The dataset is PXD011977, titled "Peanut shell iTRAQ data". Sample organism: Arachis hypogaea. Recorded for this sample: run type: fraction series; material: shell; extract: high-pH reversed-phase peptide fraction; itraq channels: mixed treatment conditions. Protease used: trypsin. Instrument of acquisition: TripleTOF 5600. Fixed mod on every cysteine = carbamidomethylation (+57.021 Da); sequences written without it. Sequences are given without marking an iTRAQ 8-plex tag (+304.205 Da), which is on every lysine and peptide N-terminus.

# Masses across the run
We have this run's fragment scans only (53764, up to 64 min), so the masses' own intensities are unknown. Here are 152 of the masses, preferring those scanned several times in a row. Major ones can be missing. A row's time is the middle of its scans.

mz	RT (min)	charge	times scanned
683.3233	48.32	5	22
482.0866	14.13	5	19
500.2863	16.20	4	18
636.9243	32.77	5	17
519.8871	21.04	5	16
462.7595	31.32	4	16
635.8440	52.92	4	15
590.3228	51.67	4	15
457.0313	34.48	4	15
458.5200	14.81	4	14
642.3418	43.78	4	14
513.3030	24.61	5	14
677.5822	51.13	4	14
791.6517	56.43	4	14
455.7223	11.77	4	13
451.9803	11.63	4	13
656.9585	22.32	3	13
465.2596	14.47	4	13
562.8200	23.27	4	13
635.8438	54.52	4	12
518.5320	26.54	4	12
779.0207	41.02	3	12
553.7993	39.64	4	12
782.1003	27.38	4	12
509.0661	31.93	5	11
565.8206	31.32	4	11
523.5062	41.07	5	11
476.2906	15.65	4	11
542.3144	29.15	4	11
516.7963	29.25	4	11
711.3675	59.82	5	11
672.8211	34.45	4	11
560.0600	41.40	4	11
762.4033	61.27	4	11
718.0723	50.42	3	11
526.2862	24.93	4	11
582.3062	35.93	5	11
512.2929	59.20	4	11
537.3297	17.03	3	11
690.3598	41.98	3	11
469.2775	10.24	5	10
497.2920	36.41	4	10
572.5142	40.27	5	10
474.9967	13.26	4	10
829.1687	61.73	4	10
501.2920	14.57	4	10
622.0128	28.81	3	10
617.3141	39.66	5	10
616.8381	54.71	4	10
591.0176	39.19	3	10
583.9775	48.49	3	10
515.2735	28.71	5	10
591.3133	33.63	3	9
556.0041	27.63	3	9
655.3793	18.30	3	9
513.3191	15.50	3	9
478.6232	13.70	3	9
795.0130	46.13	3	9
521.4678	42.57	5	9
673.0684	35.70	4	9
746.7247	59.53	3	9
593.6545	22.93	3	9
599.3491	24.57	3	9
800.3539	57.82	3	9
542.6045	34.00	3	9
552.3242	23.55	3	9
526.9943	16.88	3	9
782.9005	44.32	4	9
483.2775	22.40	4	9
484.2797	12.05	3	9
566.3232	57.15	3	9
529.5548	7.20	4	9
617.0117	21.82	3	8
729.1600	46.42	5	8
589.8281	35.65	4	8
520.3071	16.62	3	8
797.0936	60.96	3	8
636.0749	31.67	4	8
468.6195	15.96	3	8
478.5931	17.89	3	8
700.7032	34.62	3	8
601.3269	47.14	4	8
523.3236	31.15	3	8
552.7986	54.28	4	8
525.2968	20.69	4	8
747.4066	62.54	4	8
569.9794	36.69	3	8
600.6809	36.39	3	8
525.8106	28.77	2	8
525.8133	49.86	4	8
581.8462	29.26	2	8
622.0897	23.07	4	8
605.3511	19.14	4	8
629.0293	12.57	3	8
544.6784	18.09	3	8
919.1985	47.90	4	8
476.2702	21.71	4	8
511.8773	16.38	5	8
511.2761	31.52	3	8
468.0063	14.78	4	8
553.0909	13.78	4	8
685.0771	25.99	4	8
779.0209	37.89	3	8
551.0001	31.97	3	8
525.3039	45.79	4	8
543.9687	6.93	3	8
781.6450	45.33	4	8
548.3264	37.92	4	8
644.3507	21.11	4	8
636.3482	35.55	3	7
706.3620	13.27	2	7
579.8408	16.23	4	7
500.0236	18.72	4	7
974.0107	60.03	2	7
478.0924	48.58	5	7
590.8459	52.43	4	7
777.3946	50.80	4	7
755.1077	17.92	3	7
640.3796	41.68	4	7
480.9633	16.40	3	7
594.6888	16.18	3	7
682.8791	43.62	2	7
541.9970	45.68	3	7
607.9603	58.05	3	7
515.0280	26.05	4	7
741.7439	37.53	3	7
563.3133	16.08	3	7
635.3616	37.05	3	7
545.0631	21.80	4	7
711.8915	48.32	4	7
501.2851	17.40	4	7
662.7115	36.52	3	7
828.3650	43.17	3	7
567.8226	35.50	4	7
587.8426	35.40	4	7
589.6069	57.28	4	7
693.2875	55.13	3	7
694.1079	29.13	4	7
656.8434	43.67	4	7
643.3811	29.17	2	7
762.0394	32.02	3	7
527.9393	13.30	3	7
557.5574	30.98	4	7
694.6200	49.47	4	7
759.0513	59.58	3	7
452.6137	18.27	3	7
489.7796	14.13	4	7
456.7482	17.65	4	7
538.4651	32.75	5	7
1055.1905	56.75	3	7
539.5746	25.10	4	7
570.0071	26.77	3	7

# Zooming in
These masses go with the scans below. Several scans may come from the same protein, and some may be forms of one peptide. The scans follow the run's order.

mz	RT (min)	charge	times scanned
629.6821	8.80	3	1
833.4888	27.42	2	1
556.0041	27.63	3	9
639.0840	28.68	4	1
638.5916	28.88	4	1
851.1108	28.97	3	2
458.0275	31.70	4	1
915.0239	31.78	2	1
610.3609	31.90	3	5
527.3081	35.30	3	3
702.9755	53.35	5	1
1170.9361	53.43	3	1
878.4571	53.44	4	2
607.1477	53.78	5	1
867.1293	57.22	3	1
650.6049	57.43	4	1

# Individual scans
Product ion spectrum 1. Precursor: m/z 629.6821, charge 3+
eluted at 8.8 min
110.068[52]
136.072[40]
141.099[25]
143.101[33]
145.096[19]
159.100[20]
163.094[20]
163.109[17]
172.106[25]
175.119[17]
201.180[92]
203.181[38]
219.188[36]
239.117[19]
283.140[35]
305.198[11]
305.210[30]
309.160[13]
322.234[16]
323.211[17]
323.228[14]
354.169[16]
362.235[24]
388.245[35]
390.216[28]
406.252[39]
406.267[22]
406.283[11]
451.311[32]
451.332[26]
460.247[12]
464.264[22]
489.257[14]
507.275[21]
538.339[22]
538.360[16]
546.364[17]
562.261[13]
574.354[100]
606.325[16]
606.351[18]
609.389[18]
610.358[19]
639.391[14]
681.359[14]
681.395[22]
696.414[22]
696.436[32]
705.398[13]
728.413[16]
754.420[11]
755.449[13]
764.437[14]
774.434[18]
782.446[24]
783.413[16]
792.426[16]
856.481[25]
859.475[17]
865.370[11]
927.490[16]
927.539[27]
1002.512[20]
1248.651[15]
Call: TFGATHTIN(+0.98)STK (prob. 75%)
Fragment assignments: whole tag = 305.210, b1 = 406.267, y1 = 451.311, b6++ = 460.247, b3 = 610.358, y3 = 639.391, b4 = 681.395, y4 = 754.420, b5-H2O = 764.437, b5 = 782.446, b7-H2O = 1002.512, b9 = 1248.651

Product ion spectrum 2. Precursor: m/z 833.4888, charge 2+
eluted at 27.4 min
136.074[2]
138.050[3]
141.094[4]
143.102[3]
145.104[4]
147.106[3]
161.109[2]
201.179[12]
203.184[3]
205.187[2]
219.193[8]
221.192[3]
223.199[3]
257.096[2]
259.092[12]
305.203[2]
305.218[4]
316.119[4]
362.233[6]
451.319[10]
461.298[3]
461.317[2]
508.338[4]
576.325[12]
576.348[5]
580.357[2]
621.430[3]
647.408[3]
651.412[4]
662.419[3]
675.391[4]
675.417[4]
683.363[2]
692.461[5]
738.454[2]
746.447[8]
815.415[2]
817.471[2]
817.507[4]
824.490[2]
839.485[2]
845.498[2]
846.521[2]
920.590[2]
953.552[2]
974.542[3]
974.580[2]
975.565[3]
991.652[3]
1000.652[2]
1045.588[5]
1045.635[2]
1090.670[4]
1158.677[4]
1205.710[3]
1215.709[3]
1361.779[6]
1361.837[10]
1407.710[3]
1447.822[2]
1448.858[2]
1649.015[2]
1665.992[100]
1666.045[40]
Call: GVDVAVEALGK (prob. 99%)
Fragment assignments: b1 = 362.233, y1 = 451.319, b2 = 461.298, y2 = 508.338, b3 = 576.325, y3 = 621.430, b4 = 675.391, y4 = 692.461, b5 = 746.447, a6 = 817.507, precursor-H2O++ = 824.490, b6 = 845.498, y6 = 920.590, b7 = 974.542, y7-NH3 = 974.580, b8 = 1045.588, y8 = 1090.670, b9 = 1158.677, y9 = 1205.710, b10 = 1215.709, precursor = 1665.992

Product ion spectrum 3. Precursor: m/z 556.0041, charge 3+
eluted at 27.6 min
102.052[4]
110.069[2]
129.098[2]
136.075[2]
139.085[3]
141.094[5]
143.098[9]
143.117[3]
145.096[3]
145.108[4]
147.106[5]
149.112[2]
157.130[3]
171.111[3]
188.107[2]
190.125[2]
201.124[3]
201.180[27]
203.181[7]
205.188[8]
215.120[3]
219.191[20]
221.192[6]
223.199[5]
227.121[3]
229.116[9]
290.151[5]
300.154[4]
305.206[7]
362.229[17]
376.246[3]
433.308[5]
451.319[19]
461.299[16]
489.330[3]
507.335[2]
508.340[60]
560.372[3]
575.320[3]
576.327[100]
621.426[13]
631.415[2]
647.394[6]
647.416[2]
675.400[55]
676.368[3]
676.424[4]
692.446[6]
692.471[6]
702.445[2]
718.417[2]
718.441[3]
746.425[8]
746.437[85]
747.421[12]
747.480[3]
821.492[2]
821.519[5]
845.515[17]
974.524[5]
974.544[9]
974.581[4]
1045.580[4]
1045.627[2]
The same neutral mass as scan 2, in a different charge state and at about the same time. The peaks in common include that scan's b5, b6, b7, b8, y1, y2, y3 and y4.
Call: GVDVAVEALGK (prob. 99%)
Fragment assignments: int(VA-CO) = 143.117, int(VA) = 171.111, int(AVE) = 300.154, b1 = 362.229, a2 = 433.308, y1 = 451.319, b2 = 461.299, y2 = 508.340, b3 = 576.327, y3 = 621.426, b4 = 675.400, y4 = 692.471, a5 = 718.441, b5 = 746.437, y5 = 821.492, b6 = 845.515, b7 = 974.544, y7-NH3 = 974.581, b8 = 1045.580

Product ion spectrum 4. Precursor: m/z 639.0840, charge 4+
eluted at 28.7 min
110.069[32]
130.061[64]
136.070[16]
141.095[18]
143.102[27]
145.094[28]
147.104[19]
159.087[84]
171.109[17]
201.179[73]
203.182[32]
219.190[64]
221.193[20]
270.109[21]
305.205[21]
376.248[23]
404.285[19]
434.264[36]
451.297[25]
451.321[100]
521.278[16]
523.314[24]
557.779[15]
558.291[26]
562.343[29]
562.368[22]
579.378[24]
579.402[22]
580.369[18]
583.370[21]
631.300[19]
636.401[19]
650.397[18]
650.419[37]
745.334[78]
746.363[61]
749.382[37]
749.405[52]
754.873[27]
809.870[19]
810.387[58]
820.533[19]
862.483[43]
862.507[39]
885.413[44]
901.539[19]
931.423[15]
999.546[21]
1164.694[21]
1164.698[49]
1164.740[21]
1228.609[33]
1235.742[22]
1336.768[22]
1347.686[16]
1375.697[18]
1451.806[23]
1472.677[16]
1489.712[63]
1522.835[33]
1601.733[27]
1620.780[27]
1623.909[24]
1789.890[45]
Call: ESIDLHDN(+0.98)FDQIGLAQK selected as M+1 (prob. 70%); else ESIDLHDNFDQ(+0.98)IGLAQK selected as M+1 (prob. 20%)
Fragment assignments (top candidate): Imm-H = 110.069, b1 = 434.264, y1 = 451.321, b2 = 521.278, b7++ = 557.779, y2-NH3 = 562.343, y2 = 579.378, y3 = 650.419, b10++ = 746.363, b4 = 749.405, b11++ = 810.387, y5 = 820.533, b5 = 862.483, b6 = 999.546, b11-H2O = 1601.733, b13 = 1789.890

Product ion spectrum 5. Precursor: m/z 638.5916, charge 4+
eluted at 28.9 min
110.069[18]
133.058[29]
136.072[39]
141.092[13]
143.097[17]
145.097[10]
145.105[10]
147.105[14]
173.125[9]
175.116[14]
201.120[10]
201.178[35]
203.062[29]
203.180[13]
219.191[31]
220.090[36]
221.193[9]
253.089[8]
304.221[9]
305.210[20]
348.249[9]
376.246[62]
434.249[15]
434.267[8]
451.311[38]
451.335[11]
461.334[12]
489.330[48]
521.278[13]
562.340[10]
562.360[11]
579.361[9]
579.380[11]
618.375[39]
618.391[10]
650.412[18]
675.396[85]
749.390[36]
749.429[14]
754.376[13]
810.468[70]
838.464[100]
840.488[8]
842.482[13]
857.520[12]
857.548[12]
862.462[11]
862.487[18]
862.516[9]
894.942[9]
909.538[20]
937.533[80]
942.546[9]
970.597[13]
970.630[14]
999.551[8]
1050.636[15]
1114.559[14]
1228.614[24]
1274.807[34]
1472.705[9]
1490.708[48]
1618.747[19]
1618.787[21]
Call: ESIDLHDNFDQIGLAQK (prob. 99%)
Fragment assignments: Imm-H = 110.069, whole tag = 305.210, b1 = 434.249, y1 = 451.311, b2 = 521.278, y2-NH3 = 562.360, y2 = 579.380, y3 = 650.412, b4 = 749.390, b5 = 862.487, b13++ = 894.942, b6 = 999.551, b7 = 1114.559, b8 = 1228.614, b10-H2O = 1472.705, b10 = 1490.708, b11 = 1618.747

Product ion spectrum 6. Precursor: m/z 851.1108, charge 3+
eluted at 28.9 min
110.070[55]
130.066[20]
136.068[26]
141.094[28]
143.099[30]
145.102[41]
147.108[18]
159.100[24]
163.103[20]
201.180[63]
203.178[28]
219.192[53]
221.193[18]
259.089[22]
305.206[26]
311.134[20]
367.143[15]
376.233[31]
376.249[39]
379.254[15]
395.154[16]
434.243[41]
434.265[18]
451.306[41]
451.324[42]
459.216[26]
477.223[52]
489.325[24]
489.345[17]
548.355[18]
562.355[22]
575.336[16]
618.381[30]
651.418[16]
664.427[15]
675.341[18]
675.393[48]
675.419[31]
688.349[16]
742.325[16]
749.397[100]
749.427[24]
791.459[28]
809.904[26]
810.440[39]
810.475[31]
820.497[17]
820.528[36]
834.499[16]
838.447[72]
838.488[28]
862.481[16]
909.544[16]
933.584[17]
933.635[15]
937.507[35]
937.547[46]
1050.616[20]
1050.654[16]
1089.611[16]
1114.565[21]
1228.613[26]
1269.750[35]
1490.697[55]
Same neutral mass as scan 5, at another charge and at about the same time. Shared peaks include scan 5's b4, b5, b7, b8 and b10.
Call: ESIDLHDNFDQIGLAQK (prob. 99%)
Fragment assignments: Imm-H = 110.070, y1 = 451.324, y2-NH3 = 562.355, b9++ = 688.349, b4 = 749.397, y5 = 820.528, b5 = 862.481, b7 = 1114.565, b8 = 1228.613, b10 = 1490.697

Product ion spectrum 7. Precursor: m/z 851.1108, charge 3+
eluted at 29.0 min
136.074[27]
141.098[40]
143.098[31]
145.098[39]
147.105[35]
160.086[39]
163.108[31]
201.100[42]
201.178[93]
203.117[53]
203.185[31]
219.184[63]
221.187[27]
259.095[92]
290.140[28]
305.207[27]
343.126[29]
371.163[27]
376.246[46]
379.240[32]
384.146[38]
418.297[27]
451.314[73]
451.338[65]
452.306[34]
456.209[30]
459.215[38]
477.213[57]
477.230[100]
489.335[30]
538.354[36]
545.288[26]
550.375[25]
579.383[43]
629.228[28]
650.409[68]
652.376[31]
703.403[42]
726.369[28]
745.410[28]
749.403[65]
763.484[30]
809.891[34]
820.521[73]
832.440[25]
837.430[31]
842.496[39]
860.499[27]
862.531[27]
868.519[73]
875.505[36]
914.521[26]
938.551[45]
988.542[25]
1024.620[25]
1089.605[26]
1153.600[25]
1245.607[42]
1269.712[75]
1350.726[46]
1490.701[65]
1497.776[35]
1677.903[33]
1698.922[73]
The same precursor as scan 6 and at about the same time. Shared peaks include that scan's b4, b10, y1 and y5.
Call: ESIDLHDNFDQIGLAQK (prob. 99%)
Fragment assignments: y1 = 451.314, y2 = 579.383, y3 = 650.409, b4 = 749.403, y4 = 763.484, b11++ = 809.891, y5 = 820.521, b10 = 1490.701

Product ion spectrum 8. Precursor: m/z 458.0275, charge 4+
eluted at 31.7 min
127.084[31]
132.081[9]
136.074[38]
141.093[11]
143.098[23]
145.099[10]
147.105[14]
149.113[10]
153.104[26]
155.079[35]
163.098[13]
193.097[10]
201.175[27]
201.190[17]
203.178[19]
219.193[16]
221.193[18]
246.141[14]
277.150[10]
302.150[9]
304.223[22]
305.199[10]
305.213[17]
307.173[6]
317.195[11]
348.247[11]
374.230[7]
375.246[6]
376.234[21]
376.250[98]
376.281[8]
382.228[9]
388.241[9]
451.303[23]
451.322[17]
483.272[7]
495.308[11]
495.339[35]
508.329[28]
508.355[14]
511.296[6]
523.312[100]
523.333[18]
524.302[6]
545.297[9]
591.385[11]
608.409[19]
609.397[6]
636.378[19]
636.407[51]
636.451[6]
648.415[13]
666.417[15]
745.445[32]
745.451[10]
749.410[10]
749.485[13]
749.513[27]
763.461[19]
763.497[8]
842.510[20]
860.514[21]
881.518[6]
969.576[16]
Call: AFLLYGPPGTGK (prob. 99%)
Fragment assignments: Imm-Y = 136.074, y3++ = 305.199, whole tag = 305.213, b1 = 376.250, y5++ = 382.228, y1 = 451.322, b2 = 523.312, y3-H2O = 591.385, a3 = 608.409, y3 = 609.397, b3 = 636.407, y4 = 666.417, y5-H2O = 745.451, b4 = 749.485, y5 = 763.461, y6-H2O = 842.510, y6 = 860.514, b6 = 969.576

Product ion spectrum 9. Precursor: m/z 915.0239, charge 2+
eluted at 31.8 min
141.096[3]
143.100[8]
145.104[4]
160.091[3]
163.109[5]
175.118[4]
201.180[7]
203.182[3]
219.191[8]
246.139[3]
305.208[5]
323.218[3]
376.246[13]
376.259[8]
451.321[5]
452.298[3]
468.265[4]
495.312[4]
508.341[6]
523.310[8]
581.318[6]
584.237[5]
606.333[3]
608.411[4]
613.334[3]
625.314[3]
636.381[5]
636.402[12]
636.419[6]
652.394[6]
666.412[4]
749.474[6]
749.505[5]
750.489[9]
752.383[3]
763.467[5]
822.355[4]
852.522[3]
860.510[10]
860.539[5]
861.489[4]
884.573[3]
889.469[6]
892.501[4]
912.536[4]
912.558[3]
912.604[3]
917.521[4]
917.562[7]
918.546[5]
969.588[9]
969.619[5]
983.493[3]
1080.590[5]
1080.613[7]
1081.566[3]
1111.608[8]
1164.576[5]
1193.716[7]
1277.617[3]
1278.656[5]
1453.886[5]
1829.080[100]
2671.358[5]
Same neutral mass as scan 8, in a different charge state and at about the same time. Recurring here: that scan's b2, b3, b4, b6, y1, y4, y5 and y6.
Call: AFLLYGPPGTGK (prob. 99%)
Fragment assignments: b1 = 376.246, y1 = 451.321, y2 = 508.341, b2 = 523.310, a3 = 608.411, b3 = 636.402, y4 = 666.412, b4 = 749.474, y5 = 763.467, y6 = 860.510, b5 = 912.558, y7 = 917.521, b6 = 969.588, y8 = 1080.590, precursor = 1829.080

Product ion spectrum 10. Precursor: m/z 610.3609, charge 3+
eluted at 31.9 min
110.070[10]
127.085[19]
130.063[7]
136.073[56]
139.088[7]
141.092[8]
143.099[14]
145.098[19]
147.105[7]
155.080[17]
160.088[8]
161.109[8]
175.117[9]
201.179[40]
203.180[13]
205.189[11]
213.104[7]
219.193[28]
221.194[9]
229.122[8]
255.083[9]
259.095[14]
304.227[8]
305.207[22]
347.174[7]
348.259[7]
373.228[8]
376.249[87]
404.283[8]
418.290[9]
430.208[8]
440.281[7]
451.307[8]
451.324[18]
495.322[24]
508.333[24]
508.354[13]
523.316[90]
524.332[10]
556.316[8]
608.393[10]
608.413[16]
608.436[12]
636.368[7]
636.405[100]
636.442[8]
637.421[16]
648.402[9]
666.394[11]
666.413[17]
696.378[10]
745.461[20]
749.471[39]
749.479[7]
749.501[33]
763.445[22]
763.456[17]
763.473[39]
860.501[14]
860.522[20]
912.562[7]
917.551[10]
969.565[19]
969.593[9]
The same neutral mass as scan 8, in a different charge state and at about the same time. The peaks in common include scan 8's b2, b3, b4, b6, y1, y4, y5 and y6.
Call: AFLLYGPPGTGK (prob. 99%)
Fragment assignments: Imm-Y = 136.073, a1 = 348.259, y5-H2O++ = 373.228, b1 = 376.249, y1 = 451.324, a2 = 495.322, y2 = 508.333, b2 = 523.316, a3 = 608.413, b3 = 636.405, y4-H2O = 648.402, y4 = 666.413, y5-H2O = 745.461, b4 = 749.479, y5 = 763.456, y6 = 860.522, b5 = 912.562, y7 = 917.551, b6 = 969.565

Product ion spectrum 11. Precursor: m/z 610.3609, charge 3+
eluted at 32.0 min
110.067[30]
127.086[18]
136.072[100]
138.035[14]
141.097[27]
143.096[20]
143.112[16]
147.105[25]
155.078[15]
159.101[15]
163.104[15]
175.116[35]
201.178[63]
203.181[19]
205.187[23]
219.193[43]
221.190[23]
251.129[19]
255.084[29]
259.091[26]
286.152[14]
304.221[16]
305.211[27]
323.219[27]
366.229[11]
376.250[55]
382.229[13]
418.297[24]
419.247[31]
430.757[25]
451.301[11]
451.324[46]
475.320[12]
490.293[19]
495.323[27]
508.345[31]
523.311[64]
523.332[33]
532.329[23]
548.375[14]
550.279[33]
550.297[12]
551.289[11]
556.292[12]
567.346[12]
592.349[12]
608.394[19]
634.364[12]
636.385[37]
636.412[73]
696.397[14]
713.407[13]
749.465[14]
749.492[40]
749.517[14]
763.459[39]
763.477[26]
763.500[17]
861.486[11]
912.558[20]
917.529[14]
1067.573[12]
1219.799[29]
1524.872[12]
Same precursor as scan 10 and at about the same time. The peaks in common include scan 10's b1, b2, b3, b4, b5, y1, y2 and y5.
Call: AFLLYGPPGTGK (prob. 99%)
Fragment assignments: whole tag = 305.211, b1 = 376.250, y5++ = 382.229, y6++ = 430.757, y1 = 451.324, a2 = 495.323, y2 = 508.345, b2 = 523.311, b3 = 636.412, b4 = 749.492, y5 = 763.459, b5 = 912.558, y7 = 917.529

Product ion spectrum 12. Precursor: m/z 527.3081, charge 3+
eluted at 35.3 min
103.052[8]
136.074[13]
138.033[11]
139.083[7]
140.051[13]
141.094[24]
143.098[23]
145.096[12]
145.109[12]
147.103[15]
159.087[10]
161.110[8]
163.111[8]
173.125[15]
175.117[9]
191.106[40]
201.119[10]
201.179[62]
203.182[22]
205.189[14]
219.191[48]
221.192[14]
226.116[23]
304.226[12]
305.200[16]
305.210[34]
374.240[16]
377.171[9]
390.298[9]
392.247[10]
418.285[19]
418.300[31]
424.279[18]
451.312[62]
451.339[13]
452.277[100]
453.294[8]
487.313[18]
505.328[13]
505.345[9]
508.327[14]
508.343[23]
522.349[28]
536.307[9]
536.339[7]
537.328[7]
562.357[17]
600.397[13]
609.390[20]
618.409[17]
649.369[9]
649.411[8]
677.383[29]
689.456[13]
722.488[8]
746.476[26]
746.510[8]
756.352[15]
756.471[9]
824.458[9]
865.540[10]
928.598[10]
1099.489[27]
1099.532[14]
Call: FPQFFTGK (prob. 99%)
Fragment assignments: y3++ = 305.200, whole tag = 305.210, a1 = 424.279, y1 = 451.312, b1 = 452.277, y2 = 508.343, y3 = 609.390, b3 = 677.383, b4 = 824.458

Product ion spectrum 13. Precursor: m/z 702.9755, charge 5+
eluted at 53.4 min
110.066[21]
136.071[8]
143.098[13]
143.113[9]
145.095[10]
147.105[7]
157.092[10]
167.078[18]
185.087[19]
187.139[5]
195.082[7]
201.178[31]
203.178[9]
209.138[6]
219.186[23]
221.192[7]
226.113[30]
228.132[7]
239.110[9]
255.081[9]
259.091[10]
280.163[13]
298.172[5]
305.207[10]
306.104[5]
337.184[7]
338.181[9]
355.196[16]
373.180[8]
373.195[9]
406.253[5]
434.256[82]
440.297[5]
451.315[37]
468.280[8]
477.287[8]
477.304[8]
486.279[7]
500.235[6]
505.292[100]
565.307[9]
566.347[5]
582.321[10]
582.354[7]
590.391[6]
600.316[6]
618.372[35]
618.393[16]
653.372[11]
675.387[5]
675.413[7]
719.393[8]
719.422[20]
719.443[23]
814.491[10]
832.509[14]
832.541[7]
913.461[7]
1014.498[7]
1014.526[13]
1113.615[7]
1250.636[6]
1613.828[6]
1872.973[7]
Call: EALTLPSIGINPQFINFTHVTMESDK (prob. 90%)
Fragment assignments: int(IN) = 228.132, int(THV) = 338.181, int(PSIG) = 355.196, a1 = 406.253, b1 = 434.256, y1 = 451.315, int(PSIGI) = 468.280, a2 = 477.304, b2 = 505.292, y2 = 566.347, int(PSIGIN) = 582.321, a3 = 590.391, int(PQFIN) = 600.316, b3 = 618.372, y3 = 653.372, b4 = 719.422, b5-H2O = 814.491, b5 = 832.509, y5 = 913.461, y6 = 1014.498, y8 = 1250.636, y13 = 1872.973

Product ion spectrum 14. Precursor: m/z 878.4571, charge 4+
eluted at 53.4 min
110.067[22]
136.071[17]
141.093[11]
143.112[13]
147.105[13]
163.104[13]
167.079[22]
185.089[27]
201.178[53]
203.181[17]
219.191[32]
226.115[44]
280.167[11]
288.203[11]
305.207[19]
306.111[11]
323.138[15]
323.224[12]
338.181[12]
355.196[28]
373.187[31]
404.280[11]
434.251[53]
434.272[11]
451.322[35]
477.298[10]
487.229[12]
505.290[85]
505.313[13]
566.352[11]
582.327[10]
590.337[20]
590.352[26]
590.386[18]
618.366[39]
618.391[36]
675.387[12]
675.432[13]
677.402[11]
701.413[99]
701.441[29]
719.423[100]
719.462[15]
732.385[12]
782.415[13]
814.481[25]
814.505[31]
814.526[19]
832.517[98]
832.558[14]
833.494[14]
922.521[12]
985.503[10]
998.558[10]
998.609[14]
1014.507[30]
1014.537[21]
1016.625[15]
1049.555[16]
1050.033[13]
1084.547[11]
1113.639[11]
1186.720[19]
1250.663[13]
The same neutral mass as scan 13, in a different charge state and at about the same time. Shared peaks include that scan's b1, b2, b3, b4, b5, y1, y2 and y6.
Call: EALTLPSIGINPQFINFTHVTMESDK (prob. 90%)
Fragment assignments: int(THV) = 338.181, int(PSIG) = 355.196, int(PQF) = 373.187, b1 = 434.251, y1 = 451.322, a2 = 477.298, int(NPQF) = 487.229, b2 = 505.290, y2 = 566.352, int(PSIGIN) = 582.327, a3 = 590.386, b3 = 618.366, b4-H2O = 701.413, b4 = 719.423, y4 = 782.415, b5-H2O = 814.505, b5 = 832.517, y6 = 1014.507, b9 = 1186.720

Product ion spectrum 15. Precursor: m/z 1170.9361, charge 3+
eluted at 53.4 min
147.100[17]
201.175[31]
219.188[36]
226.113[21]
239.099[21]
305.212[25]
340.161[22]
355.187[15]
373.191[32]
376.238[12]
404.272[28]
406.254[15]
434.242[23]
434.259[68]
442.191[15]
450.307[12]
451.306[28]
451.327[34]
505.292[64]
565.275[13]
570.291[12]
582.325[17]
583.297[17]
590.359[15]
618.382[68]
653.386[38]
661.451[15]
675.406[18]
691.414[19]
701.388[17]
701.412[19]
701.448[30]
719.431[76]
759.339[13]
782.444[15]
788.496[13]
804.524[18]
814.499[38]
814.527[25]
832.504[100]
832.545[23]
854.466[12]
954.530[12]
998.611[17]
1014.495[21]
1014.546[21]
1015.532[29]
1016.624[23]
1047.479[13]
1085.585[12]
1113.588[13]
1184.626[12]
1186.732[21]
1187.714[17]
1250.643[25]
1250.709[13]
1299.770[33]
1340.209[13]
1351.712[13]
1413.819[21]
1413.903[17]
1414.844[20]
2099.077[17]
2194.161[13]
Same neutral mass as scan 14, at another charge and at about the same time. Shared peaks include that scan's b1, b2, b4, b5, b9, y1 and y6.
Call: EALTLPSIGINPQFINFTHVTMESDK (prob. 90%)
Fragment assignments: int(PQF) = 373.191, a1 = 406.254, b1 = 434.259, y1 = 451.327, b2 = 505.292, b3 = 618.382, y3 = 653.386, b4-H2O = 701.412, b4 = 719.431, a5 = 804.524, b5-H2O = 814.499, b5 = 832.504, y6 = 1014.495, y7 = 1113.588, b9 = 1186.732, y8 = 1250.643, b10 = 1299.770, y21++ = 1340.209, y9 = 1351.712, b11 = 1413.819

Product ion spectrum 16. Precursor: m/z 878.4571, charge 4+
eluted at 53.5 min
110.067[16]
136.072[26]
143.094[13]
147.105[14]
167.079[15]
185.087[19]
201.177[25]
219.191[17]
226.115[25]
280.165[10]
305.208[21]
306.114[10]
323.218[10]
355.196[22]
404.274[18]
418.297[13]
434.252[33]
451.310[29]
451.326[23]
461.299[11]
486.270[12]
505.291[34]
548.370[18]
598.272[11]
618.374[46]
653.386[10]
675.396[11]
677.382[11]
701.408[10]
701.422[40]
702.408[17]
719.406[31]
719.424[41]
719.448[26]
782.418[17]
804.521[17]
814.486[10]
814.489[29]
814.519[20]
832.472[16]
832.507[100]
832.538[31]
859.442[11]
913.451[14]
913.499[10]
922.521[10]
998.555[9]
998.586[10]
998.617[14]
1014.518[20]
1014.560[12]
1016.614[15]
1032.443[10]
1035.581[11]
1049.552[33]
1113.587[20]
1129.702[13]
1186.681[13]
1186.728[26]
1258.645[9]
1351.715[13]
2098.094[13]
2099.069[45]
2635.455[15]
Same precursor as scan 14 and at about the same time. Shared peaks include that scan's b1, b2, b3, b4, b5, y1, y4 and y6.
Call: EALTLPSIGINPQFINFTHVTMESDK (prob. 99%)
Fragment assignments: int(PSIG) = 355.196, b1 = 434.252, y1 = 451.326, int(PQFI) = 486.270, b2 = 505.291, b3 = 618.374, y3 = 653.386, b4-H2O = 701.408, b4 = 719.424, y4 = 782.418, b5-H2O = 814.489, b5 = 832.507, y5 = 913.451, b7-H2O = 998.586, y6 = 1014.518, y15++ = 1049.552, y7 = 1113.587, b9 = 1186.681, y15 = 2098.094

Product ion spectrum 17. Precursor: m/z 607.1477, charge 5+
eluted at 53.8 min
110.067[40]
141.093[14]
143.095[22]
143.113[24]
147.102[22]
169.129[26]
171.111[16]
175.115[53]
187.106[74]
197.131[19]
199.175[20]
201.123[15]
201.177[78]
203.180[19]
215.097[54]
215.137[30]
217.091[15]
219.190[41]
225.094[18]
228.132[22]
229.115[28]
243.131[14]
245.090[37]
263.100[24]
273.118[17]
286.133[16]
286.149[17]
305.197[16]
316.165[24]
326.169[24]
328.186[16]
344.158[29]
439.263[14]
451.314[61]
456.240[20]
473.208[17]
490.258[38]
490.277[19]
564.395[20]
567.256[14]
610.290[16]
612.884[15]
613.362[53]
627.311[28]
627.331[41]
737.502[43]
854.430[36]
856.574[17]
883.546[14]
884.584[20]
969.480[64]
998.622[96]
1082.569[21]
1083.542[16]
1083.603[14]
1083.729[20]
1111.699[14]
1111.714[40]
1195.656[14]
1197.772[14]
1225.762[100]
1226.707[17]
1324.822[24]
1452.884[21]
Call: KFNLNVQAVDVLLDNIHSIDR (prob. 95%)
Fragment assignments: y1 = 175.115, y2-NH3 = 273.118, int(DVL) = 328.186, y4 = 490.258, y5-NH3 = 610.290, y5 = 627.311, b1 = 737.502, a2 = 856.574, b2 = 884.584, y8 = 969.480, b3 = 998.622, y9 = 1082.569, b4 = 1111.714, y10 = 1195.656, b5 = 1225.762, b6 = 1324.822, b7 = 1452.884

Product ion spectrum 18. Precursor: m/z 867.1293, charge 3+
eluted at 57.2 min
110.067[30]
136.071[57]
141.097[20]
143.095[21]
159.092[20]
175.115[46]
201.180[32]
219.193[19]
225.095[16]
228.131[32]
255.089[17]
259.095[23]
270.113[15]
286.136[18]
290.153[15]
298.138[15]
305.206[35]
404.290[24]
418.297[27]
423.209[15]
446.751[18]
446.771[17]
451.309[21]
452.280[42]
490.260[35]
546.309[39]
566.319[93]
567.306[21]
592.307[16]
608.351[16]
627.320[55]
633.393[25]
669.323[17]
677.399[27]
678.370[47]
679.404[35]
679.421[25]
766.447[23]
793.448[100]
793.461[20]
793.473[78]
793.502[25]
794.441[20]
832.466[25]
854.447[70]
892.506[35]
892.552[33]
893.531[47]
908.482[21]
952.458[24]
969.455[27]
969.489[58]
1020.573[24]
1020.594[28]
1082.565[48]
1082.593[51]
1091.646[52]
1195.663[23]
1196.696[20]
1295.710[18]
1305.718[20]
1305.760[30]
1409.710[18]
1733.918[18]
Compared with scan 17, the neutral mass is about 432.34 Da lighter. Shared peaks include that scan's y1, y4, y5, y8, y9 and y10. Moved by the same mass: that scan's b6 to 892.506 (b5 here).
Call: FNLNVQAVDVLLDNIHSIDR (prob. 99%)
Fragment assignments: y1 = 175.115, int(AVD) = 286.136, b1 = 452.280, y4 = 490.260, b2 = 566.319, y5 = 627.320, b3 = 679.404, b4 = 793.448, y7 = 854.447, b5 = 892.506, y8-NH3 = 952.458, y8 = 969.489, b6 = 1020.573, y9 = 1082.565, y10 = 1195.663, b9 = 1305.718, y12 = 1409.710

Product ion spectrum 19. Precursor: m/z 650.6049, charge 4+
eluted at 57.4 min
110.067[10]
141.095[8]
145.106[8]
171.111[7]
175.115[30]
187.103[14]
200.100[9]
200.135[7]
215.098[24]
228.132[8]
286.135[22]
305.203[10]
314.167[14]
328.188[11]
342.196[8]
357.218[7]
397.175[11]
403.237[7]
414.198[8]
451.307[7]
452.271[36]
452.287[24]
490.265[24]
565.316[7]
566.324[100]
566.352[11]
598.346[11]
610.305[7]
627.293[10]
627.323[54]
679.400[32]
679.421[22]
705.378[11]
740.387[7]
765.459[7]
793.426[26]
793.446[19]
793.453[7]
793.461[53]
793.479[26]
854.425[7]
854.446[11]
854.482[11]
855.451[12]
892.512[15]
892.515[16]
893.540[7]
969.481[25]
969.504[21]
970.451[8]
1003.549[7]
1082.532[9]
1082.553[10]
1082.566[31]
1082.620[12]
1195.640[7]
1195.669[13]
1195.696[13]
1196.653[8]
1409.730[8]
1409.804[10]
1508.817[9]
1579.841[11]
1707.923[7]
The same neutral mass as scan 18, at another charge and at about the same time. Shared peaks include scan 18's b5, y4, y5, y7, y8, y9, y10 and y12.
Call: FNLNVQAVDVLLDNIHSIDR (prob. 99%)
Fragment assignments: y5++ = 314.167, int(DVL) = 328.188, y3 = 403.237, int(QAVD) = 414.198, b1 = 452.287, y4 = 490.265, b2 = 566.324, y5-NH3 = 610.305, y5 = 627.323, b3 = 679.400, y12++ = 705.378, a4 = 765.459, b4 = 793.453, y7 = 854.446, b5 = 892.515, y8 = 969.481, b6-NH3 = 1003.549, y9 = 1082.553, y10 = 1195.640, y10 isotope = 1196.653, y12 = 1409.730, y13 = 1508.817, y14 = 1579.841, y15 = 1707.923

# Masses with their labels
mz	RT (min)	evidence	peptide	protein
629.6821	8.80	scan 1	TFGATHTIN(+0.98)STK (uncertain)	Enoyl reductase (ER) domain-containing protein (A0A445DSZ0), if the peptide is right
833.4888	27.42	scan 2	GVDVAVEALGK	Enoyl reductase (ER) domain-containing protein (A0A445DSZ0)
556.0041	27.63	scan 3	GVDVAVEALGK	Enoyl reductase (ER) domain-containing protein (A0A445DSZ0)
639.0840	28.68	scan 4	ESIDLHDN(+0.98)FDQIGLAQK selected as M+1 (uncertain)	Clathrin heavy chain (A0A445C5B9)
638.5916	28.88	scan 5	ESIDLHDNFDQIGLAQK	Clathrin heavy chain (A0A445C5B9)
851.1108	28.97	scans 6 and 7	ESIDLHDNFDQIGLAQK	Clathrin heavy chain (A0A445C5B9)
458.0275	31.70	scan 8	AFLLYGPPGTGK	Vesicle-fusing ATPase (A0A445E4Z5)
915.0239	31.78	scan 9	AFLLYGPPGTGK	Vesicle-fusing ATPase (A0A445E4Z5)
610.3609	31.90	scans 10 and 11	AFLLYGPPGTGK	Vesicle-fusing ATPase (A0A445E4Z5)
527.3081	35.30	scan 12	FPQFFTGK	Vesicle-fusing ATPase (A0A445E4Z5)
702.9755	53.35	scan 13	EALTLPSIGINPQFINFTHVTMESDK	Clathrin heavy chain (A0A445C5B9)
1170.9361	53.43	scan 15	EALTLPSIGINPQFINFTHVTMESDK	Clathrin heavy chain (A0A445C5B9)
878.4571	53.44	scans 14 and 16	EALTLPSIGINPQFINFTHVTMESDK	Clathrin heavy chain (A0A445C5B9)
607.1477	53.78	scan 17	KFNLNVQAVDVLLDNIHSIDR	Clathrin heavy chain (A0A445C5B9)
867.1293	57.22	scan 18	FNLNVQAVDVLLDNIHSIDR	Clathrin heavy chain (A0A445C5B9)
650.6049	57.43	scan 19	FNLNVQAVDVLLDNIHSIDR	Clathrin heavy chain (A0A445C5B9)

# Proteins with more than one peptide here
- Scans 4, 5, 6, 7, 13, 14, 15, 16, 17, 18 and 19: 4 peptides of Clathrin heavy chain (Ahy_A07g031850, A0A445C5B9). These scans cover residues 12-37, 1088-1108 and 1496-1512 of its 1708 residues.
- Scans 8, 9, 10, 11 and 12: 2 peptides of Vesicle-fusing ATPase (Ahy_A03g017016, A0A445E4Z5). These scans cover residues 156-163 and 169-180 of its 437 residues.